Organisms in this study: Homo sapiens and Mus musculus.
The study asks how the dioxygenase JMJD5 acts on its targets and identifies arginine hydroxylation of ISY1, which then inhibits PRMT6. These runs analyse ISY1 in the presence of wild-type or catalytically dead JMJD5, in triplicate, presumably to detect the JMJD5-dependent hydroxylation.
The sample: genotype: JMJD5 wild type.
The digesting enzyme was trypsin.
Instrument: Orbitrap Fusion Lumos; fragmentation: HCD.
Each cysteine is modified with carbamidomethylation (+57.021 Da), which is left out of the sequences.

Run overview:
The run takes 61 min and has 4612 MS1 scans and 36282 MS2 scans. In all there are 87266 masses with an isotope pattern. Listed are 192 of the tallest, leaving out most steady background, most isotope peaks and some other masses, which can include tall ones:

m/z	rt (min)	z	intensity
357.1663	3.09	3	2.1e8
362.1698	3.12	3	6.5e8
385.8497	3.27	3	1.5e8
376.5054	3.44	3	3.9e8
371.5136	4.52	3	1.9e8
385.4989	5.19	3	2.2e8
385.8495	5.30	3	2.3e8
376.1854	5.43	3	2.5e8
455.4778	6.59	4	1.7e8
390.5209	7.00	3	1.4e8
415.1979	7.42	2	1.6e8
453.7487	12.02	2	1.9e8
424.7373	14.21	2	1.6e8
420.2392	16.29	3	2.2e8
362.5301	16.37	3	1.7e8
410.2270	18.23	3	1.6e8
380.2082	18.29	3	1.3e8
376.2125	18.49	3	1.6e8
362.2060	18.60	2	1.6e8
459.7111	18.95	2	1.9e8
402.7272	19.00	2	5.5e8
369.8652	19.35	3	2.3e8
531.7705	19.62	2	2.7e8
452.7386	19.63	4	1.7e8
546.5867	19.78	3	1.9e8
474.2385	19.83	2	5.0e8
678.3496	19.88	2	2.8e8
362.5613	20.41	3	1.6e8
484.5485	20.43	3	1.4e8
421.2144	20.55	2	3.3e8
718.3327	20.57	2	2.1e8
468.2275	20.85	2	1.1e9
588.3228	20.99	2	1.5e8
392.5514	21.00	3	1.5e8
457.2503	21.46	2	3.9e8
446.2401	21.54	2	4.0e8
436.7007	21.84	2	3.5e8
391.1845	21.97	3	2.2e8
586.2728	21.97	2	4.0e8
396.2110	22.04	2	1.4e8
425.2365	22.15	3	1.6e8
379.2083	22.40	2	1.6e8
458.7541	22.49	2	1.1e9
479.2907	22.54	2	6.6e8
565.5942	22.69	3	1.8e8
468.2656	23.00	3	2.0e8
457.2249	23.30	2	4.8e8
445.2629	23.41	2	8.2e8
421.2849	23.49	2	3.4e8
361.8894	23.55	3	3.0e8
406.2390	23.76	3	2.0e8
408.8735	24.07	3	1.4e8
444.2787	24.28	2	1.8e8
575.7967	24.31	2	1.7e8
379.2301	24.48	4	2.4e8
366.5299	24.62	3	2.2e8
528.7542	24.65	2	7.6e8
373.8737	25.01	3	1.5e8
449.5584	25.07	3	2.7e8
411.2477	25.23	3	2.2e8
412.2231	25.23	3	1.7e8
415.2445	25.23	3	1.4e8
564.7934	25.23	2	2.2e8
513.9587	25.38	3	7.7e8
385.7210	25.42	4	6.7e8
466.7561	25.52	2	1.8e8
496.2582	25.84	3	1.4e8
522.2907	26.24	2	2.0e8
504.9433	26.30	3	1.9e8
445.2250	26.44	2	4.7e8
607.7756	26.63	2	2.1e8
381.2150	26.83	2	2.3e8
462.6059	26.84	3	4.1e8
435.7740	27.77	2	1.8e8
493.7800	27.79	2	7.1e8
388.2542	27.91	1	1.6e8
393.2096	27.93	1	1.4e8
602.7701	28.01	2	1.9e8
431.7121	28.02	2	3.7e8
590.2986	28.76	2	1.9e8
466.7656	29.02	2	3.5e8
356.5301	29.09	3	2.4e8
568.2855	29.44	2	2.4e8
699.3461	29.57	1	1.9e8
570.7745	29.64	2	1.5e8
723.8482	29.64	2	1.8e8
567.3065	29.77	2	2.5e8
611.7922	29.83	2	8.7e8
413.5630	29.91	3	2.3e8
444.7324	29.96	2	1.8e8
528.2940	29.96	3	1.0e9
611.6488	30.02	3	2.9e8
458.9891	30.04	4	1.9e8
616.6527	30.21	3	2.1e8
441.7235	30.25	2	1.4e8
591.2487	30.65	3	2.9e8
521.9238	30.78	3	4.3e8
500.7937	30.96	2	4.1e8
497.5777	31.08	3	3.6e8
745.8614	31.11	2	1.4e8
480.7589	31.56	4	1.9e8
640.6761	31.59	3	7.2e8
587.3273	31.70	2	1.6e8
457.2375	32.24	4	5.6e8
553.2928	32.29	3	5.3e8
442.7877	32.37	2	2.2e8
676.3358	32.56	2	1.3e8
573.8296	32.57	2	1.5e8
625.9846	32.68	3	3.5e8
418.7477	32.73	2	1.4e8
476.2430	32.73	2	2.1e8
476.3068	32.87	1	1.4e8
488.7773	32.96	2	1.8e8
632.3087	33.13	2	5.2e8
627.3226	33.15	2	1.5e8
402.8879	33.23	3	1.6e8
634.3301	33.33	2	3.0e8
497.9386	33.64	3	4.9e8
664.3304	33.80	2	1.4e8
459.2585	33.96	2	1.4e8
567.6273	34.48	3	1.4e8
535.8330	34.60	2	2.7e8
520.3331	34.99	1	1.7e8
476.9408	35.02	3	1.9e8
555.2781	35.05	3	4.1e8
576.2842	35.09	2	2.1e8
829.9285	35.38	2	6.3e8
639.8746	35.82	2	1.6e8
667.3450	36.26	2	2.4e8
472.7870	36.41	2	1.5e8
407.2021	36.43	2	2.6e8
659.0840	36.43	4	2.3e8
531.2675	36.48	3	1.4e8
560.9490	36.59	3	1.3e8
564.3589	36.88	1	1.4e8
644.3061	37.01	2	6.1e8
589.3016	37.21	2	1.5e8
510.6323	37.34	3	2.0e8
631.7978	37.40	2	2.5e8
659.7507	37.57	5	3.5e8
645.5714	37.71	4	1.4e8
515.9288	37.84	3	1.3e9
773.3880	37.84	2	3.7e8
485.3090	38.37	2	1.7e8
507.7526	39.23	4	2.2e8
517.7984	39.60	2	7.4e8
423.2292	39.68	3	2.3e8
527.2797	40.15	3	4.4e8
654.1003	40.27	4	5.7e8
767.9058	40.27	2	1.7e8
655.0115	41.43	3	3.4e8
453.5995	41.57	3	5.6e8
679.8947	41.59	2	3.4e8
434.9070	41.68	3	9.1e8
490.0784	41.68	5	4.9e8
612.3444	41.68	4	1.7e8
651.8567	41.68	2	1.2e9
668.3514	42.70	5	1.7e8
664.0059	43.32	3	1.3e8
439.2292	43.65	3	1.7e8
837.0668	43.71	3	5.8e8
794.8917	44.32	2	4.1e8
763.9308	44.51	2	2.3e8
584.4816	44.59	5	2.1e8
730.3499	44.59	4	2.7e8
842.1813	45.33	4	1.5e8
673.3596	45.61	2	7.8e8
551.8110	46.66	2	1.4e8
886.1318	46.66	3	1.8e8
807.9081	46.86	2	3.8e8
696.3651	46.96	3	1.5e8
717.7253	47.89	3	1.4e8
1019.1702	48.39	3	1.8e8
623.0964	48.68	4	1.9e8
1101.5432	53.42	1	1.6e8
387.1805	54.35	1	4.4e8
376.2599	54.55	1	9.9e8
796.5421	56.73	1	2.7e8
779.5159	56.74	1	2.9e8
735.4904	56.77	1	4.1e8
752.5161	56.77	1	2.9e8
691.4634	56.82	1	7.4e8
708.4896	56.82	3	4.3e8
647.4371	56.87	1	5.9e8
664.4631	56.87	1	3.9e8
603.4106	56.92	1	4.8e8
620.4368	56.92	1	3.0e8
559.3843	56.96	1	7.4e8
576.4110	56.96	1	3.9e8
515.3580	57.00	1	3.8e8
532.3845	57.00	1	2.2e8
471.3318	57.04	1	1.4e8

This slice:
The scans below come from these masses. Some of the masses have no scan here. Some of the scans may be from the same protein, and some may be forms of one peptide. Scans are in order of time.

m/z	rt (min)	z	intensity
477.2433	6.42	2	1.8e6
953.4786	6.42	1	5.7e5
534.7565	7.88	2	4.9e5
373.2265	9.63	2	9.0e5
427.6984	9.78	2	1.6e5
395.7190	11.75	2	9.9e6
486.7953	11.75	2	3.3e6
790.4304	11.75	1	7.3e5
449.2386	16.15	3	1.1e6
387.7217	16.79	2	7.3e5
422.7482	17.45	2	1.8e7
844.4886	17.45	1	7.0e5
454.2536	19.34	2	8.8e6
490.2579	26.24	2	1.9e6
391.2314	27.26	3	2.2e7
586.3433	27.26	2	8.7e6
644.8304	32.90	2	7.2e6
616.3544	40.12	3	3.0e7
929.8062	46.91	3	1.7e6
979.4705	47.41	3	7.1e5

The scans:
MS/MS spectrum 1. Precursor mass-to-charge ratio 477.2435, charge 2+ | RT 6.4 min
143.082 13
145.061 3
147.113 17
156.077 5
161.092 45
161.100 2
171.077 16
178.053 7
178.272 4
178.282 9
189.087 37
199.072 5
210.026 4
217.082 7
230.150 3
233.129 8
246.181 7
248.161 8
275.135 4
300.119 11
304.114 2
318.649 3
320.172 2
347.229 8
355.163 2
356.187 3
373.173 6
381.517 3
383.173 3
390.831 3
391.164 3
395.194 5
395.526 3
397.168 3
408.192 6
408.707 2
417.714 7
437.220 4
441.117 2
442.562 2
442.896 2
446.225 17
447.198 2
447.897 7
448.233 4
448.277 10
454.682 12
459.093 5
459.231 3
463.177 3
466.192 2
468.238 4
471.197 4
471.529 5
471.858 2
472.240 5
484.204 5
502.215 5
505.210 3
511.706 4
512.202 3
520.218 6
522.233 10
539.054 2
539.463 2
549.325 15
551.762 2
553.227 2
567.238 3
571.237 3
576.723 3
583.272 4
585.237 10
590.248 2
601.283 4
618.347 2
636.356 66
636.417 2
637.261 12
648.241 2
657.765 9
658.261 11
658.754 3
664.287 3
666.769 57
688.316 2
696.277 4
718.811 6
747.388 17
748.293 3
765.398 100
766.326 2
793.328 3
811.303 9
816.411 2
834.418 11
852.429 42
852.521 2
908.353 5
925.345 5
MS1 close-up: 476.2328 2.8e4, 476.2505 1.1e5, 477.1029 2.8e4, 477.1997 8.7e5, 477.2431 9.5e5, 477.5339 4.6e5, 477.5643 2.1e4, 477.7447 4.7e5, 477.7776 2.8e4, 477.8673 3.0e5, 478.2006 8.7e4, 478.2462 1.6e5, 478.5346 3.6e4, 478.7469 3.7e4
Fragment assignments: 765.398 is y7, 636.356 is y6, 161.092 is a2, 852.429 is y8, 189.087 is b2, 747.388 is y7-H2O, 147.113 is y1, 171.077 is b2-H2O, 549.325 is y5, 834.418 is y8-H2O, 300.119 is b3-H2O, 448.277 is y4, 347.229 is y3, 217.082 is int SE, 246.181 is y2, 417.714 is y8-H2O++, 199.072 is int SE-H2O, 468.238 is prec-H2O++, 618.347 is y6-H2O, 304.114 is int SES
Call: TSESTTTVK
Conf.: 0.99

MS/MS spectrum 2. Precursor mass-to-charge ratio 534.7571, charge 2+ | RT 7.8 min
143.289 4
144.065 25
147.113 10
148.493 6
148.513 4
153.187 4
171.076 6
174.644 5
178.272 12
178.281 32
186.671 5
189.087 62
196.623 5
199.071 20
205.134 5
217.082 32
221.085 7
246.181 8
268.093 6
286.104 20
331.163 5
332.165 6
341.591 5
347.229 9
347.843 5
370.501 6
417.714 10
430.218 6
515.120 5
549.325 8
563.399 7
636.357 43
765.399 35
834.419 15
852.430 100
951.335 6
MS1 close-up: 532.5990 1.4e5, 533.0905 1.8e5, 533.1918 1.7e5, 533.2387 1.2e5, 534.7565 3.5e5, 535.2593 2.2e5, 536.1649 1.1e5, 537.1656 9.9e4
Compared with scan 1, this peptide measures about 115.03 Da heavier. Recurring here: scan 1's y1, y2, y3, y5, y6, y7 and y8.
Fragment assignments: 852.430 is y8, 189.087 is a2, 636.357 is y6, 765.399 is y7, 217.082 is b2, 199.071 is b2-H2O, 286.104 is b3-H2O, 834.419 is y8-H2O, 147.113 is y1, 417.714 is y8-H2O++, 347.229 is y3, 246.181 is y2, 549.325 is y5
Call: DTSESTTTVK
Conf.: 0.99

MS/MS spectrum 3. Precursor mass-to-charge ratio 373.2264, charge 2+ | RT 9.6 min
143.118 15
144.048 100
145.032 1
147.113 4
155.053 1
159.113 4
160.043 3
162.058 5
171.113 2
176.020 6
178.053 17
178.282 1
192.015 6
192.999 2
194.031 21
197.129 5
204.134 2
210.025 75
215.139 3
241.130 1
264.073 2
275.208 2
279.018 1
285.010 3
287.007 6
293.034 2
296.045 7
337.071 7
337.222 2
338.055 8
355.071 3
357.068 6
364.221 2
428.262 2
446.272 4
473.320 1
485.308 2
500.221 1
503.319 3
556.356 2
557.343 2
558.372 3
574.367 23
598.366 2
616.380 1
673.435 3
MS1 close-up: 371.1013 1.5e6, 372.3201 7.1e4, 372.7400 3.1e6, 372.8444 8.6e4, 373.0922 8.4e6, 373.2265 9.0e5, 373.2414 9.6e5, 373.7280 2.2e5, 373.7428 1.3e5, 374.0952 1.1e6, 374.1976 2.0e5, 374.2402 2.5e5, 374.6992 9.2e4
Fragment assignments: none
Call: unassigned

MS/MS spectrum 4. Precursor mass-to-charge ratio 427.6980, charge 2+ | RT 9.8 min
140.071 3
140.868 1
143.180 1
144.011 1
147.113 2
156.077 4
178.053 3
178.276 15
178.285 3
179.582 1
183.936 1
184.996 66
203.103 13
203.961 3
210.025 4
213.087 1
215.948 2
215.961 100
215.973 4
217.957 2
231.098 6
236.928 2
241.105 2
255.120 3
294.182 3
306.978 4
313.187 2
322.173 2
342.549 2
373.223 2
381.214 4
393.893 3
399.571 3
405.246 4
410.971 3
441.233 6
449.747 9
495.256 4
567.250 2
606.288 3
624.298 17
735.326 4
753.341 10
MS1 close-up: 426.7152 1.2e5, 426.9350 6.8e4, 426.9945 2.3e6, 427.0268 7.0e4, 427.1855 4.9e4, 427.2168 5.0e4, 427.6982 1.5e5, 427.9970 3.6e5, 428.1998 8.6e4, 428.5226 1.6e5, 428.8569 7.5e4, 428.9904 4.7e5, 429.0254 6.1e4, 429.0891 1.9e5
Fragment assignments: 624.298 is y5, 203.103 is a2, 753.341 is y6, 231.098 is b2, 381.214 is y3, 495.256 is y4, 735.326 is y6-H2O, 606.288 is y5-H2O, 294.182 is y2, 147.113 is y1, 213.087 is b2-H2O
Call: TEENSFK
Conf.: 0.99

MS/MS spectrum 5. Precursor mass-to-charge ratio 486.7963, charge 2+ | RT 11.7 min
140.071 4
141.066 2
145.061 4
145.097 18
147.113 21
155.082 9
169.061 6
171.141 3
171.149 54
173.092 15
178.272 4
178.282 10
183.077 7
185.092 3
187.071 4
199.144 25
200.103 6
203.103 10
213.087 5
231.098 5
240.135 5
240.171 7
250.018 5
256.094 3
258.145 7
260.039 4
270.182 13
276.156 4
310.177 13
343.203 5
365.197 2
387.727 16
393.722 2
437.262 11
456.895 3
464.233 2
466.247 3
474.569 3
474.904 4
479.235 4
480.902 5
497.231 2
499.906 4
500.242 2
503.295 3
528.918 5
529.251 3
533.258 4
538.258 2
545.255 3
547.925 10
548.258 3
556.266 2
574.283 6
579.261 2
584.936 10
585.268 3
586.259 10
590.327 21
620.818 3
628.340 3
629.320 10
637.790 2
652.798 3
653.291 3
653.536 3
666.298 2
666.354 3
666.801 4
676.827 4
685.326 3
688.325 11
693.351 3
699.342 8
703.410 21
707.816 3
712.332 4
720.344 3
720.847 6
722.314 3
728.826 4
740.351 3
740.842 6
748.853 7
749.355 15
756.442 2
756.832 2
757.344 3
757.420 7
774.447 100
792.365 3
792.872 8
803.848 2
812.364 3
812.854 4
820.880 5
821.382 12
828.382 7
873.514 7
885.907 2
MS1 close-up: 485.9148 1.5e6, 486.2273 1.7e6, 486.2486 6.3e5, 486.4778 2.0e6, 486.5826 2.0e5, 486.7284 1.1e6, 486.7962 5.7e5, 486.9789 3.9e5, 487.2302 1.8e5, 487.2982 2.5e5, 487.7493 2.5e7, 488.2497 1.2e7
Fragment assignments: 774.447 is y7, 171.149 is a2, 199.144 is b2, 590.327 is y5, 147.113 is y1, 703.410 is y6, 387.727 is y7++, 270.182 is b3, 437.262 is y8++, 873.514 is y8, 757.420 is y7-NH3, 343.203 is y6-H2O++, 503.295 is y4, 756.442 is y7-H2O
Call: VVALSNNKK
Conf.: 0.99

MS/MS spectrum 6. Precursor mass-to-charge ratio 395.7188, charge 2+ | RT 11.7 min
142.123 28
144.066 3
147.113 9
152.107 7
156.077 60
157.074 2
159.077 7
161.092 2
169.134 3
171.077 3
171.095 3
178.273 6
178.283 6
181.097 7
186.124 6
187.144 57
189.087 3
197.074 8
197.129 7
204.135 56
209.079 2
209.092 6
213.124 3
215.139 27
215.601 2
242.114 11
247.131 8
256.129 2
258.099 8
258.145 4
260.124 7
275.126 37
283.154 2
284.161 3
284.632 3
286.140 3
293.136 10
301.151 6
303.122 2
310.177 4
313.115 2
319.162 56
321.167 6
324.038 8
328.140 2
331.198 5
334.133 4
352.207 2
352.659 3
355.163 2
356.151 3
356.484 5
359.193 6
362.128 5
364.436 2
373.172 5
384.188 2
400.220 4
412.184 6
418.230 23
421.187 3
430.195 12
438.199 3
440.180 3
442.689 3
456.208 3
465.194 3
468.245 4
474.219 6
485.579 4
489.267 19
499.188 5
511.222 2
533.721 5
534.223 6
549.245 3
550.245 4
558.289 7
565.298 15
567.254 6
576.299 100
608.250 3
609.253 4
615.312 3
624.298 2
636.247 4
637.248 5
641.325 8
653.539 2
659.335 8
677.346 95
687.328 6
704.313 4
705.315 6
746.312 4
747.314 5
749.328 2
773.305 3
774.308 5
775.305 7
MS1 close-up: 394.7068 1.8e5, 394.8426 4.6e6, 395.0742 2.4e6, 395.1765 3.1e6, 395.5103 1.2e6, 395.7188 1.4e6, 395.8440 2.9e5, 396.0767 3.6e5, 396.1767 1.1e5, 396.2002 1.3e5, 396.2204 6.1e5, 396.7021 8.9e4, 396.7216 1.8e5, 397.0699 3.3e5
Fragment assignments: 576.299 is y6, 677.346 is y7, 187.144 is a2, 319.162 is y3, 204.135 is y2, 215.139 is b2, 418.230 is y4, 489.267 is y5, 242.114 is int TSA-H2O, 147.113 is y1, 659.335 is y7-H2O, 197.129 is b2-H2O, 260.124 is int TSA, 159.077 is int SA, 558.289 is y6-H2O, 301.151 is y3-H2O, 186.124 is y2-H2O, 359.193 is int TSAV, 373.172 is int SAVD, 400.220 is y4-H2O, 258.145 is int SAV, 286.140 is int AVD, 189.087 is int TS, 171.077 is int TS-H2O, 284.161 is b3-H2O, 161.092 is int TS-CO
Call: ITSAVDGK
Conf.: 0.99

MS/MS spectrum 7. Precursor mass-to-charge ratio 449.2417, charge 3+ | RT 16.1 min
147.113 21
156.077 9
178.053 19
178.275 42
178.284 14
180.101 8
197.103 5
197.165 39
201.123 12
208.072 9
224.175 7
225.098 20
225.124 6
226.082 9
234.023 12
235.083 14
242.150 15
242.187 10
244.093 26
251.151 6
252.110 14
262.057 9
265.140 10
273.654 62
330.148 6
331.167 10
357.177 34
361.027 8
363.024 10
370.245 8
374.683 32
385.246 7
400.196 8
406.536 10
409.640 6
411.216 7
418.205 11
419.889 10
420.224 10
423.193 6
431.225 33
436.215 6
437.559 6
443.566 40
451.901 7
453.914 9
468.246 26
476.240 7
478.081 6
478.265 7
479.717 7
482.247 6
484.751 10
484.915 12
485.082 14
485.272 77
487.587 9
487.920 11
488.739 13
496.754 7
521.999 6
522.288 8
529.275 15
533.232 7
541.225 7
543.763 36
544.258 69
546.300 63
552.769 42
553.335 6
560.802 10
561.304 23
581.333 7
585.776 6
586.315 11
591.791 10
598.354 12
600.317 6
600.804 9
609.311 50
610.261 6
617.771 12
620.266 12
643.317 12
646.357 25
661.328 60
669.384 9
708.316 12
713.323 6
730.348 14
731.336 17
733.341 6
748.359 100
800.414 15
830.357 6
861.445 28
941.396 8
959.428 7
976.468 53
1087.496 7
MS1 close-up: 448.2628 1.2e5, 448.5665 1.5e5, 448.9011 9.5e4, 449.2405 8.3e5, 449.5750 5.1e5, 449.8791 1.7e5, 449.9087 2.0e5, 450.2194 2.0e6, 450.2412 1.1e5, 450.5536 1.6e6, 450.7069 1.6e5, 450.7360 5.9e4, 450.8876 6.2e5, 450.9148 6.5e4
Fragment assignments: 748.359 is y6, 485.272 is b4, 544.258 is y9-NH3++, 546.300 is y4, 273.654 is y4++, 661.328 is y5, 976.468 is y8, 609.311 is y10++, 552.769 is y9++, 443.566 is prec-NH3+++, 543.763 is y9-H2O++, 357.177 is int IQD, 431.225 is y7++, 374.683 is y6++, 861.445 is y7, 244.093 is int QD, 468.246 is b4-NH3, 147.113 is y1, 731.336 is y6-NH3, 242.150 is int IQ, 529.275 is y4-NH3, 800.414 is b7, 730.348 is y6-H2O, 488.739 is y8++, 201.123 is int LS, 643.317 is y5-H2O, 598.354 is b5, 331.167 is y5++, 265.140 is y4-NH3++, 242.187 is b2, 591.791 is b10-NH3++, 370.245 is b3, 400.196 is int NRE, 1087.496 is y9-NH3, 224.175 is b2-H2O, 581.333 is b5-NH3
Call: KIQDLSDNREK
Conf.: 0.99

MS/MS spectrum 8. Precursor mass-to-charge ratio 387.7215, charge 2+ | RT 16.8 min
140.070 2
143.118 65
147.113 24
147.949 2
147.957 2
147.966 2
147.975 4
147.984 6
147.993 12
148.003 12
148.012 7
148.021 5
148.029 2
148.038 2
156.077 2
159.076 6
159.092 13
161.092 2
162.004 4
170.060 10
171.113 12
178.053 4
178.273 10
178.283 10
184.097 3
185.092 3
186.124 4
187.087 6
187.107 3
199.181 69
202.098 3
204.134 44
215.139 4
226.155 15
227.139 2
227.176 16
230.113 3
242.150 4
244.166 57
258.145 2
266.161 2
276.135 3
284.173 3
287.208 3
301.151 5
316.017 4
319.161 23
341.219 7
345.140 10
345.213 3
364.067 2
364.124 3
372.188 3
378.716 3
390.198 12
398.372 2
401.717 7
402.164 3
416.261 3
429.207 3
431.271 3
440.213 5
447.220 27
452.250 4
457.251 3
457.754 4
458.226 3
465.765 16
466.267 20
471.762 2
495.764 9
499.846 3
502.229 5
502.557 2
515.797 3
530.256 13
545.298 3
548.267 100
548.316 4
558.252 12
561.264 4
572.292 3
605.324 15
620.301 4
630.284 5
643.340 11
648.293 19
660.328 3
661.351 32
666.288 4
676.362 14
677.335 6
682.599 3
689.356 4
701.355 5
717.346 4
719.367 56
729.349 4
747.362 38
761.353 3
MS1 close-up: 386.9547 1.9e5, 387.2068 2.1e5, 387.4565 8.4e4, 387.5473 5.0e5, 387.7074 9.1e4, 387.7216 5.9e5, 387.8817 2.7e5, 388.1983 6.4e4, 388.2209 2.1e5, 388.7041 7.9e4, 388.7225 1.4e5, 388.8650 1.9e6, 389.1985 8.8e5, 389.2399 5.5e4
Fragment assignments: 548.267 is y6, 199.181 is a2, 204.134 is y2, 661.351 is y7, 447.220 is y5, 147.113 is y1, 319.161 is y3, 227.176 is b2, 530.256 is y6-H2O, 390.198 is y4, 643.340 is y7-H2O, 345.140 is int TGAD, 187.087 is y4-NH3++, 301.151 is y3-H2O, 186.124 is y2-H2O, 187.107 is y2-NH3, 429.207 is y5-H2O, 378.716 is prec-H2O++, 230.113 is int TGA, 372.188 is y4-H2O
Call: ILTGADGK
Conf.: 0.98

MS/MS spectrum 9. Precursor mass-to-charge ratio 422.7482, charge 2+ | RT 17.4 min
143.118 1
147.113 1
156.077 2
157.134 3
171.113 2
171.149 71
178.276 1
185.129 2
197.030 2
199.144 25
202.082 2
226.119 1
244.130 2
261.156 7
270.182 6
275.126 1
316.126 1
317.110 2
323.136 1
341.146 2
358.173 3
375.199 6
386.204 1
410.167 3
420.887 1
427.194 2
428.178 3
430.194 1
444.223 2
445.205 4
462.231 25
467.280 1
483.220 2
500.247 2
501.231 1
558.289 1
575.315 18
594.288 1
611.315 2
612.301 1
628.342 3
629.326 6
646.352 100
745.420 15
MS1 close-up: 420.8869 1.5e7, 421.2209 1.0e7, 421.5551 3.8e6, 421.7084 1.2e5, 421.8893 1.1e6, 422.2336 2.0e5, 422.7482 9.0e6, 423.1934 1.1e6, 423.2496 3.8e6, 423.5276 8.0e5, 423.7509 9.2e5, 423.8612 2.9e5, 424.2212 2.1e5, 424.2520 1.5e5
Relative to scan 5, the neutral mass is about 128.10 Da lighter. Shared peaks include that scan's b2, b3 and y1. Moved by the same mass: scan 5's y4 to 375.199 (y3 here), y5 to 462.231 (y4 here), y6 to 575.315 (y5 here), y7 to 646.352 (y6 here), y8 to 745.420 (y7 here).
Fragment assignments: 646.352 is y6, 171.149 is a2, 199.144 is b2, 462.231 is y4, 575.315 is y5, 745.420 is y7, 261.156 is y2, 375.199 is y3, 629.326 is y6-NH3, 270.182 is b3, 445.205 is y4-NH3, 628.342 is y6-H2O, 157.134 is int AL-CO, 358.173 is y3-NH3, 185.129 is int AL, 244.130 is y2-NH3, 202.082 is int SN, 171.113 is int VA, 444.223 is y4-H2O, 143.118 is int VA-CO, 316.126 is int SNN, 558.289 is y5-NH3, 147.113 is y1, 386.204 is int ALSN
Call: VVALSNNK
Conf.: 0.99

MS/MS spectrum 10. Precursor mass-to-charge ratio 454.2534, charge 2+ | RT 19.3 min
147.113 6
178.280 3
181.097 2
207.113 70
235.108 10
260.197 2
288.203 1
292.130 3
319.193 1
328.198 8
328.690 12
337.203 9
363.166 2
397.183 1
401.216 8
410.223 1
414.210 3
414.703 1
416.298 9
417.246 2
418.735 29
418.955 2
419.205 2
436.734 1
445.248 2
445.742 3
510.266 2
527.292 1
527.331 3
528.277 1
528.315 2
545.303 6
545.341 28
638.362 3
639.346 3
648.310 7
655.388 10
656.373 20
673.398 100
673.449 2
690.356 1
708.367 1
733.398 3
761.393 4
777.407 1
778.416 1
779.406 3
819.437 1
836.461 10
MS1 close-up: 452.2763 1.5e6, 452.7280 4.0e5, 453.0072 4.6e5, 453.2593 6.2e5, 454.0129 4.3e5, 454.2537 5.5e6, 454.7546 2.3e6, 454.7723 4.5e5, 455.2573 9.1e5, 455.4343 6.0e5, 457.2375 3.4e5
Fragment assignments: 673.398 is y6, 207.113 is a2, 418.735 is y7++, 545.341 is y5, 656.373 is y6-NH3, 328.690 is y6-NH3++, 235.108 is b2, 836.461 is y7, 655.388 is y6-H2O, 337.203 is y6++, 328.198 is y3-NH3, 527.331 is y5-H2O, 292.130 is int YQ, 445.742 is prec-NH3++, 528.315 is y5-NH3, 445.248 is prec-H2O++, 363.166 is b3, 410.223 is y7-NH3++, 819.437 is y7-NH3, 288.203 is y2
Call: AYQLSGIR
Conf.: 0.85

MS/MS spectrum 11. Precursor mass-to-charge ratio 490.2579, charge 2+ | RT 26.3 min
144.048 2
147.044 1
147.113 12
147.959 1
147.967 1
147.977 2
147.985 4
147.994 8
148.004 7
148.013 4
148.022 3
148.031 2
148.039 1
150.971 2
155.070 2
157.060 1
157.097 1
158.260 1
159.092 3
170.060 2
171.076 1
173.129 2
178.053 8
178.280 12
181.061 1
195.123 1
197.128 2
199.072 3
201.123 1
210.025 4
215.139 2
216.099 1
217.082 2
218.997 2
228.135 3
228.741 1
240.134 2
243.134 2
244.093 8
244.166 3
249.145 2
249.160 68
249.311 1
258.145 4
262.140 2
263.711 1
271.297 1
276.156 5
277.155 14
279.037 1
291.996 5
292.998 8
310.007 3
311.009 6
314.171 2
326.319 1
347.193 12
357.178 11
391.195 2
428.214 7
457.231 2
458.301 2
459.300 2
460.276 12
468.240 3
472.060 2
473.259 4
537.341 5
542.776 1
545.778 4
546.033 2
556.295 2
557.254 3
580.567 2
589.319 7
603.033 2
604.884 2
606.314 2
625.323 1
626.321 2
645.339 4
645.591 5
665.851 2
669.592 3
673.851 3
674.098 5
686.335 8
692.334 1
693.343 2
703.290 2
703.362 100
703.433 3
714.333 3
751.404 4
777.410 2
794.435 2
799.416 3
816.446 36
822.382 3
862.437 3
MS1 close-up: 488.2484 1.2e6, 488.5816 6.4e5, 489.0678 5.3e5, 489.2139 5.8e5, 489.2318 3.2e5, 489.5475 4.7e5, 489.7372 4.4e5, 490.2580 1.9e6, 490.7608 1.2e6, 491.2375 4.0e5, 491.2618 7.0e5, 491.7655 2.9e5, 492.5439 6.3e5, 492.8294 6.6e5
Fragment assignments: 703.362 is y6, 249.160 is a2, 816.446 is y7, 277.155 is b2, 147.113 is y1, 347.193 is y3, 460.276 is y4, 357.178 is int LNE, 686.335 is y6-NH3, 244.093 is int NE, 428.214 is int NELA, 589.319 is y5, 276.156 is y2, 258.145 is y2-H2O, 228.135 is int LN, 799.416 is y7-NH3, 391.195 is b3, 243.134 is int EL, 215.139 is int EL-CO, 314.171 is int ELA, 216.099 is int NE-CO
Call: YLNELAEK
Conf.: 0.99

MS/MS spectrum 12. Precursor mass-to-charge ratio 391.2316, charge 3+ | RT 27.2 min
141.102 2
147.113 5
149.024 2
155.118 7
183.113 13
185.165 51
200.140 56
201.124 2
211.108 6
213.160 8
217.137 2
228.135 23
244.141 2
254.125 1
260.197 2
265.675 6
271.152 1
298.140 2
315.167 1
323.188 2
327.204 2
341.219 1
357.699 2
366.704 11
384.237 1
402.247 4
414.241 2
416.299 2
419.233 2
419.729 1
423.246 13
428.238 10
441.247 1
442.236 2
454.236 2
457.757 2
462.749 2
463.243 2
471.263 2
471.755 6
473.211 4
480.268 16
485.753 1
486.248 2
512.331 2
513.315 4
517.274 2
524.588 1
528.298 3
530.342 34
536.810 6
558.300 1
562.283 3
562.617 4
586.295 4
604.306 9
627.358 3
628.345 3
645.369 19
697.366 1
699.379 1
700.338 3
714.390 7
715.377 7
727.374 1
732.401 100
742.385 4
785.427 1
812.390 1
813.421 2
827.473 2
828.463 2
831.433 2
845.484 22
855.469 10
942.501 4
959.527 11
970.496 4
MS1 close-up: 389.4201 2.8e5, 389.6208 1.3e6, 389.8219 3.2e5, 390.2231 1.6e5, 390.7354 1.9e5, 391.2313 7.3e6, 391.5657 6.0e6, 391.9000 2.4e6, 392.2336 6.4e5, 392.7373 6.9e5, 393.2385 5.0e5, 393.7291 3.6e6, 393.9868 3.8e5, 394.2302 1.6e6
Fragment assignments: 732.401 is y6, 200.140 is y3-NH3++, 185.165 is a2, 530.342 is y4, 228.135 is int IN, 845.484 is y7, 645.369 is y5, 480.268 is y8++, 423.246 is y7++, 183.113 is int LS-H2O, 959.527 is y8, 366.704 is y6++, 213.160 is b2, 715.377 is y6-NH3, 714.390 is y6-H2O, 471.755 is y8-NH3++, 536.810 is y9++, 265.675 is y4++, 147.113 is y1, 513.315 is y4-NH3, 942.501 is y8-NH3, 473.211 is int SDNR, 627.358 is y5-H2O, 628.345 is y5-NH3, 528.298 is y9-NH3++, 327.204 is b3, 260.197 is y2, 416.299 is y3, 323.188 is y5++, 201.124 is int LS, 357.699 is y6-H2O++, 827.473 is y7-H2O, 828.463 is y7-NH3, 414.241 is y7-H2O++, 471.263 is y8-H2O++, 512.331 is y4-H2O, 271.152 is int NR, 315.167 is int NLS, 341.219 is int INL, 384.237 is int NRL
Call: VINLSDNRLK
Conf.: 0.85
Lower-ranked matches: VLNLSDNRLK, probability 0.10

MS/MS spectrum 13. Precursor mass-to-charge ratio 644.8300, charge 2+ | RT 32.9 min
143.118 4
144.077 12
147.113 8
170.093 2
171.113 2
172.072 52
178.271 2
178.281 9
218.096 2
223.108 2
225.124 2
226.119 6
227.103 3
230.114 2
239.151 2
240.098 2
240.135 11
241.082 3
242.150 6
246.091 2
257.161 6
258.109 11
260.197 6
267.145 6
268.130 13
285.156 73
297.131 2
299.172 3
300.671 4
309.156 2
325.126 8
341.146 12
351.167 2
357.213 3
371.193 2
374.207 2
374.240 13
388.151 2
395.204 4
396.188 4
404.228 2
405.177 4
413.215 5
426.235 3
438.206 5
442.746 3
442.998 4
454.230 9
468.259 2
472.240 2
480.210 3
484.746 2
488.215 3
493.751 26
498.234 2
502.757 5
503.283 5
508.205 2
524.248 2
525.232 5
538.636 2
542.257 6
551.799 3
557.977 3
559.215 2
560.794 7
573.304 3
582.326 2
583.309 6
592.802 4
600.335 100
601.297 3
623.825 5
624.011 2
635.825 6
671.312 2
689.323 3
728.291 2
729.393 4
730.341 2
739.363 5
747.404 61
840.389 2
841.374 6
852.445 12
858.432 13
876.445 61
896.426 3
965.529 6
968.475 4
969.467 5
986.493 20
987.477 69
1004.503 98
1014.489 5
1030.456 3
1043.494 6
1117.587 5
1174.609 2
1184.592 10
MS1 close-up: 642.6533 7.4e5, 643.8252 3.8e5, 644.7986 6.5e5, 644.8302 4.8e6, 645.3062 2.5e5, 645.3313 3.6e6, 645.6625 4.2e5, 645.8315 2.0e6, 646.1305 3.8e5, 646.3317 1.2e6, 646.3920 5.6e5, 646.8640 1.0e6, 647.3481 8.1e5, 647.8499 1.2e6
Fragment assignments: 600.335 is y5, 1004.503 is y8, 285.156 is b3, 987.477 is y8-NH3, 876.445 is y7, 747.404 is y6, 172.072 is b2, 493.751 is y8-H2O++, 986.493 is y8-H2O, 374.240 is y3, 858.432 is y7-H2O, 268.130 is b3-NH3, 144.077 is a2, 341.146 is int PEN, 258.109 is int QE, 454.230 is int PENI, 147.113 is y1, 542.257 is b5, 242.150 is int IQ, 583.309 is y5-NH3, 260.197 is y2, 257.161 is a3, 267.145 is b3-H2O, 635.825 is prec-H2O++, 1117.587 is y9, 503.283 is y4, 413.215 is b4, 502.757 is y8++, 525.232 is b5-NH3, 405.177 is int QEF, 143.118 is int GI-CO, 300.671 is y5++, 396.188 is b4-NH3, 395.204 is b4-H2O, 729.393 is y6-H2O, 357.213 is y3-NH3, 227.103 is int PE, 488.215 is int FPEN, 689.323 is b6, 299.172 is int GIQ, 371.193 is int IQE, 1174.609 is y10, 582.326 is y5-H2O, 524.248 is b5-H2O, 374.207 is y6++, 230.114 is int QE-CO, 671.312 is b6-H2O, 171.113 is int GI, 240.098 is int QE-H2O
Call: NGIQEFPENIK
Conf.: 0.99

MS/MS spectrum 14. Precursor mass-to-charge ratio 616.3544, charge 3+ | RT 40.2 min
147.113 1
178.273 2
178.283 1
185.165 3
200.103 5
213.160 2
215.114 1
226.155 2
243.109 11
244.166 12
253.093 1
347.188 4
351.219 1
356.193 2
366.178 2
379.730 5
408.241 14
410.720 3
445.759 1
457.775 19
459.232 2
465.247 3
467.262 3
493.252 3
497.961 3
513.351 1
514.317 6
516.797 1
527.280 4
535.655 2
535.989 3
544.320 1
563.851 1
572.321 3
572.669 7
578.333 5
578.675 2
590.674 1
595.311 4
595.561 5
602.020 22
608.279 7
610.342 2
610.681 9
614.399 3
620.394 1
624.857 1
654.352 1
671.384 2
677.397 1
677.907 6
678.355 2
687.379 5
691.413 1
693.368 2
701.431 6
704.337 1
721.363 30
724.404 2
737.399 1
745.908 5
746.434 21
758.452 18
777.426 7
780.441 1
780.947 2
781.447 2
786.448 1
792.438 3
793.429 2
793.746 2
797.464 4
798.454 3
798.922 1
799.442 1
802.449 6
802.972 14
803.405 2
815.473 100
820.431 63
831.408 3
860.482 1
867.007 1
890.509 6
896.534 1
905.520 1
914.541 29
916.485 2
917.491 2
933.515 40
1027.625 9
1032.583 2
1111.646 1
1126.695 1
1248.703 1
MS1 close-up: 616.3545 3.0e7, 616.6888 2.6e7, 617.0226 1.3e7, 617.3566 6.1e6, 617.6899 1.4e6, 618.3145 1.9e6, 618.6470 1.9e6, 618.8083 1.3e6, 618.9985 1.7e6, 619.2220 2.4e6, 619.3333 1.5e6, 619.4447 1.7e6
Fragment assignments: none
Call: none found

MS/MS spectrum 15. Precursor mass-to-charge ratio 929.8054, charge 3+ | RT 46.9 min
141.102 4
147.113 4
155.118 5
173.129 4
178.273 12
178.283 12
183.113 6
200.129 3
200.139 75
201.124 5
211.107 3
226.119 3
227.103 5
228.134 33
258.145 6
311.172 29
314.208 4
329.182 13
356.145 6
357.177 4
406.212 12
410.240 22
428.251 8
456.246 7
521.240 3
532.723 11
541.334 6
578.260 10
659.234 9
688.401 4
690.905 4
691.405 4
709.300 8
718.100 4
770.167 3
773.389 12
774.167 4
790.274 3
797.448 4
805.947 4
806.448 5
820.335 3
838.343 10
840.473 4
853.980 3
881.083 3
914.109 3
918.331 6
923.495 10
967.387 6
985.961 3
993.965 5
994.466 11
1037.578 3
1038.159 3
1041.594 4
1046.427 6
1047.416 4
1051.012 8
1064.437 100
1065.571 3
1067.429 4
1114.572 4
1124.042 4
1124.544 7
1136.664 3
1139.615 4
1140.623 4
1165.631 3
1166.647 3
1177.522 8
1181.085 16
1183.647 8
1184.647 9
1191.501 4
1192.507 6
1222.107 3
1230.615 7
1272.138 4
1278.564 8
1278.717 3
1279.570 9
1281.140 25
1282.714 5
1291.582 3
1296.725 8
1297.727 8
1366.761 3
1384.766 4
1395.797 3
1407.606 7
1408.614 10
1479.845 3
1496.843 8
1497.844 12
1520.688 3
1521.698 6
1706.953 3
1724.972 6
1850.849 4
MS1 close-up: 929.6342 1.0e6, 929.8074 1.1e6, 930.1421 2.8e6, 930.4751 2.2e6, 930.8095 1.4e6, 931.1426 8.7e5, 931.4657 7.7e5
Fragment assignments: 1064.437 is y9, 200.139 is a2, 228.134 is b2, 311.172 is b3-H2O, 410.240 is b4-H2O, 329.182 is b3, 406.212 is y3, 532.723 is y9++, 1408.614 is y12 iso1, 838.343 is y7, 578.260 is y5, 659.234 is int PEEMGD, 1279.570 is y11 iso1, 428.251 is b4, 1177.522 is y10, 1278.564 is y11, 709.300 is y6, 1124.544 is y19++ iso1, 1407.606 is y12, 356.145 is int PEE, 1046.427 is y9-H2O, 183.113 is int TV-H2O, 258.145 is y2-NH3, 541.334 is b5, 967.387 is y8, 227.103 is int PE, 806.448 is b14++ iso1, 201.124 is int TV, 993.965 is y17++, 691.405 is b12++ iso1, 1272.138 is y22-NH3++, 690.905 is b12++, 314.208 is int ITV, 1124.042 is y19++, 1047.416 is y9-NH3, 1140.623 is b10 iso1, 688.401 is b6, 173.129 is int TV-CO, 1139.615 is b10, 805.947 is b14++, 147.113 is y1, 820.335 is y7-H2O, 853.980 is b15-NH3++, 1520.688 is y13, 1706.953 is b15-NH3, 211.107 is b2-NH3, 521.240 is y4
Call: NITVLFLHSNKLETLPEEMGDMQK
Conf.: 0.99

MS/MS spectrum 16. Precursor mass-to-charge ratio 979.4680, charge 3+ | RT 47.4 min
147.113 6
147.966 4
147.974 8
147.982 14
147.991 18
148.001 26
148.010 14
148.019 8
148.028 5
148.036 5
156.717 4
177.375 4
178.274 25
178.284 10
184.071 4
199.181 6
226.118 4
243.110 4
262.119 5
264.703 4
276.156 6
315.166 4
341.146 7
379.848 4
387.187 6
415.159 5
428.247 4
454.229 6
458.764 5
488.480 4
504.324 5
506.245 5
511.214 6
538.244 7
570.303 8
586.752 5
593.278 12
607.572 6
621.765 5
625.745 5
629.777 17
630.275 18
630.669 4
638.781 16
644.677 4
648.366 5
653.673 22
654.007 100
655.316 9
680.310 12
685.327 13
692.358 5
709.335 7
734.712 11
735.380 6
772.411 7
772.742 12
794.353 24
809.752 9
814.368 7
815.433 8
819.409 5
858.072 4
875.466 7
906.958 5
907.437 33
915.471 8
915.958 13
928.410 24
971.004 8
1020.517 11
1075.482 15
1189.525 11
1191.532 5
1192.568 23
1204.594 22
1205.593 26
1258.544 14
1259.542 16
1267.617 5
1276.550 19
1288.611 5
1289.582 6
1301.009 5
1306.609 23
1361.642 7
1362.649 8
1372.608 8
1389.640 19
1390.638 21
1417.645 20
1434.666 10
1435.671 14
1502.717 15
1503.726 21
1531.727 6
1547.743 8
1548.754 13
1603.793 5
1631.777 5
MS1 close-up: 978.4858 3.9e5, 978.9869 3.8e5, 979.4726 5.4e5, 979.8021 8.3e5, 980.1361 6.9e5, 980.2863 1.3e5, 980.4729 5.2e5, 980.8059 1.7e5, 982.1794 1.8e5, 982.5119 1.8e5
Fragment assignments: 907.437 is y8, 928.410 is b7, 794.353 is y7, 1192.568 is y11, 1306.609 is y12, 1503.726 is b12 iso1, 1390.638 is y24++, 1417.645 is y13-NH3, 1389.640 is b11, 1276.550 is b10, 630.275 is b10-H2O++ iso1, 629.777 is b10-H2O++, 1259.542 is b10-H2O iso1, 638.781 is b10++, 1502.717 is b12, 1075.482 is b8, 1258.544 is b10-H2O, 1435.671 is y13 iso1, 685.327 is b5, 1548.754 is y14 iso1, 680.310 is y6, 593.278 is y5, 1020.517 is y9, 1189.525 is b9, 1434.666 is y13, 1547.743 is y14, 570.303 is b4, 1362.649 is a11 iso1, 1372.608 is b11-NH3, 1361.642 is a11, 814.368 is b6, 538.244 is b8++, 147.113 is y1, 276.156 is y2, 1289.582 is y12-NH3, 387.187 is y3-H2O, 415.159 is int QNGD, 1288.611 is y12-H2O, 586.752 is b9-NH3++, 506.245 is y4, 262.119 is int NF, 315.166 is int NSL, 243.110 is int QN, 428.247 is int NSLL
Call: (+43.01)-IRQEDENFNSLLQNGDILNSSTEEK
Conf.: 0.85

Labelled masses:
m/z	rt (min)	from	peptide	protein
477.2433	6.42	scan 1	TSESTTTVK	ERBIN
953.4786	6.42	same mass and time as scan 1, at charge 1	TSESTTTVK	ERBIN
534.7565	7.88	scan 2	DTSESTTTVK	a variant or close relative of ERBIN
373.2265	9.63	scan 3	not assigned	-
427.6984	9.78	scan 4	TEENSFK	NUF2
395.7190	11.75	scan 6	ITSAVDGK	ERBIN
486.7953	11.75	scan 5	VVALSNNKK	ERBIN
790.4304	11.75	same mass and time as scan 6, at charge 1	ITSAVDGK	ERBIN
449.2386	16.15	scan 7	KIQDLSDNREK	NUF2
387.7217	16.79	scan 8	ILTGADGK	NUF2
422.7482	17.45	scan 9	VVALSNNK	ERBIN
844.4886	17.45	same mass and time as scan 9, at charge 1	VVALSNNK	ERBIN
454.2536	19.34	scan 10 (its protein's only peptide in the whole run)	AYQLSGIR	Brf2 (rests on one peptide)
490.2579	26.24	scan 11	YLNELAEK	CPLANE1
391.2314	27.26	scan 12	VINLSDNRLK	ERBIN (or a close relative)
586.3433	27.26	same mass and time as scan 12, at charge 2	VINLSDNRLK	ERBIN (or a close relative)
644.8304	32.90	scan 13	NGIQEFPENIK	ERBIN
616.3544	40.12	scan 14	not assigned	-
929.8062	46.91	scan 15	NITVLFLHSNKLETLPEEMGDMQK	ERBIN
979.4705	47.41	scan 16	(+43.01)-IRQEDENFNSLLQNGDILNSSTEEK	ERBIN

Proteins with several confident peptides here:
- Scans 1, 2, 5, 6, 9, 12, 13, 15 and 16: 9 peptides of Erbin (ERBIN, Q96RT1) or of its close relatives.
- Scans 4, 7 and 8: 3 peptides of Kinetochore protein Nuf2 (NUF2, Q9BZD4). These scans cover residues 22-29, 299-309 and 336-342 of its 464 residues.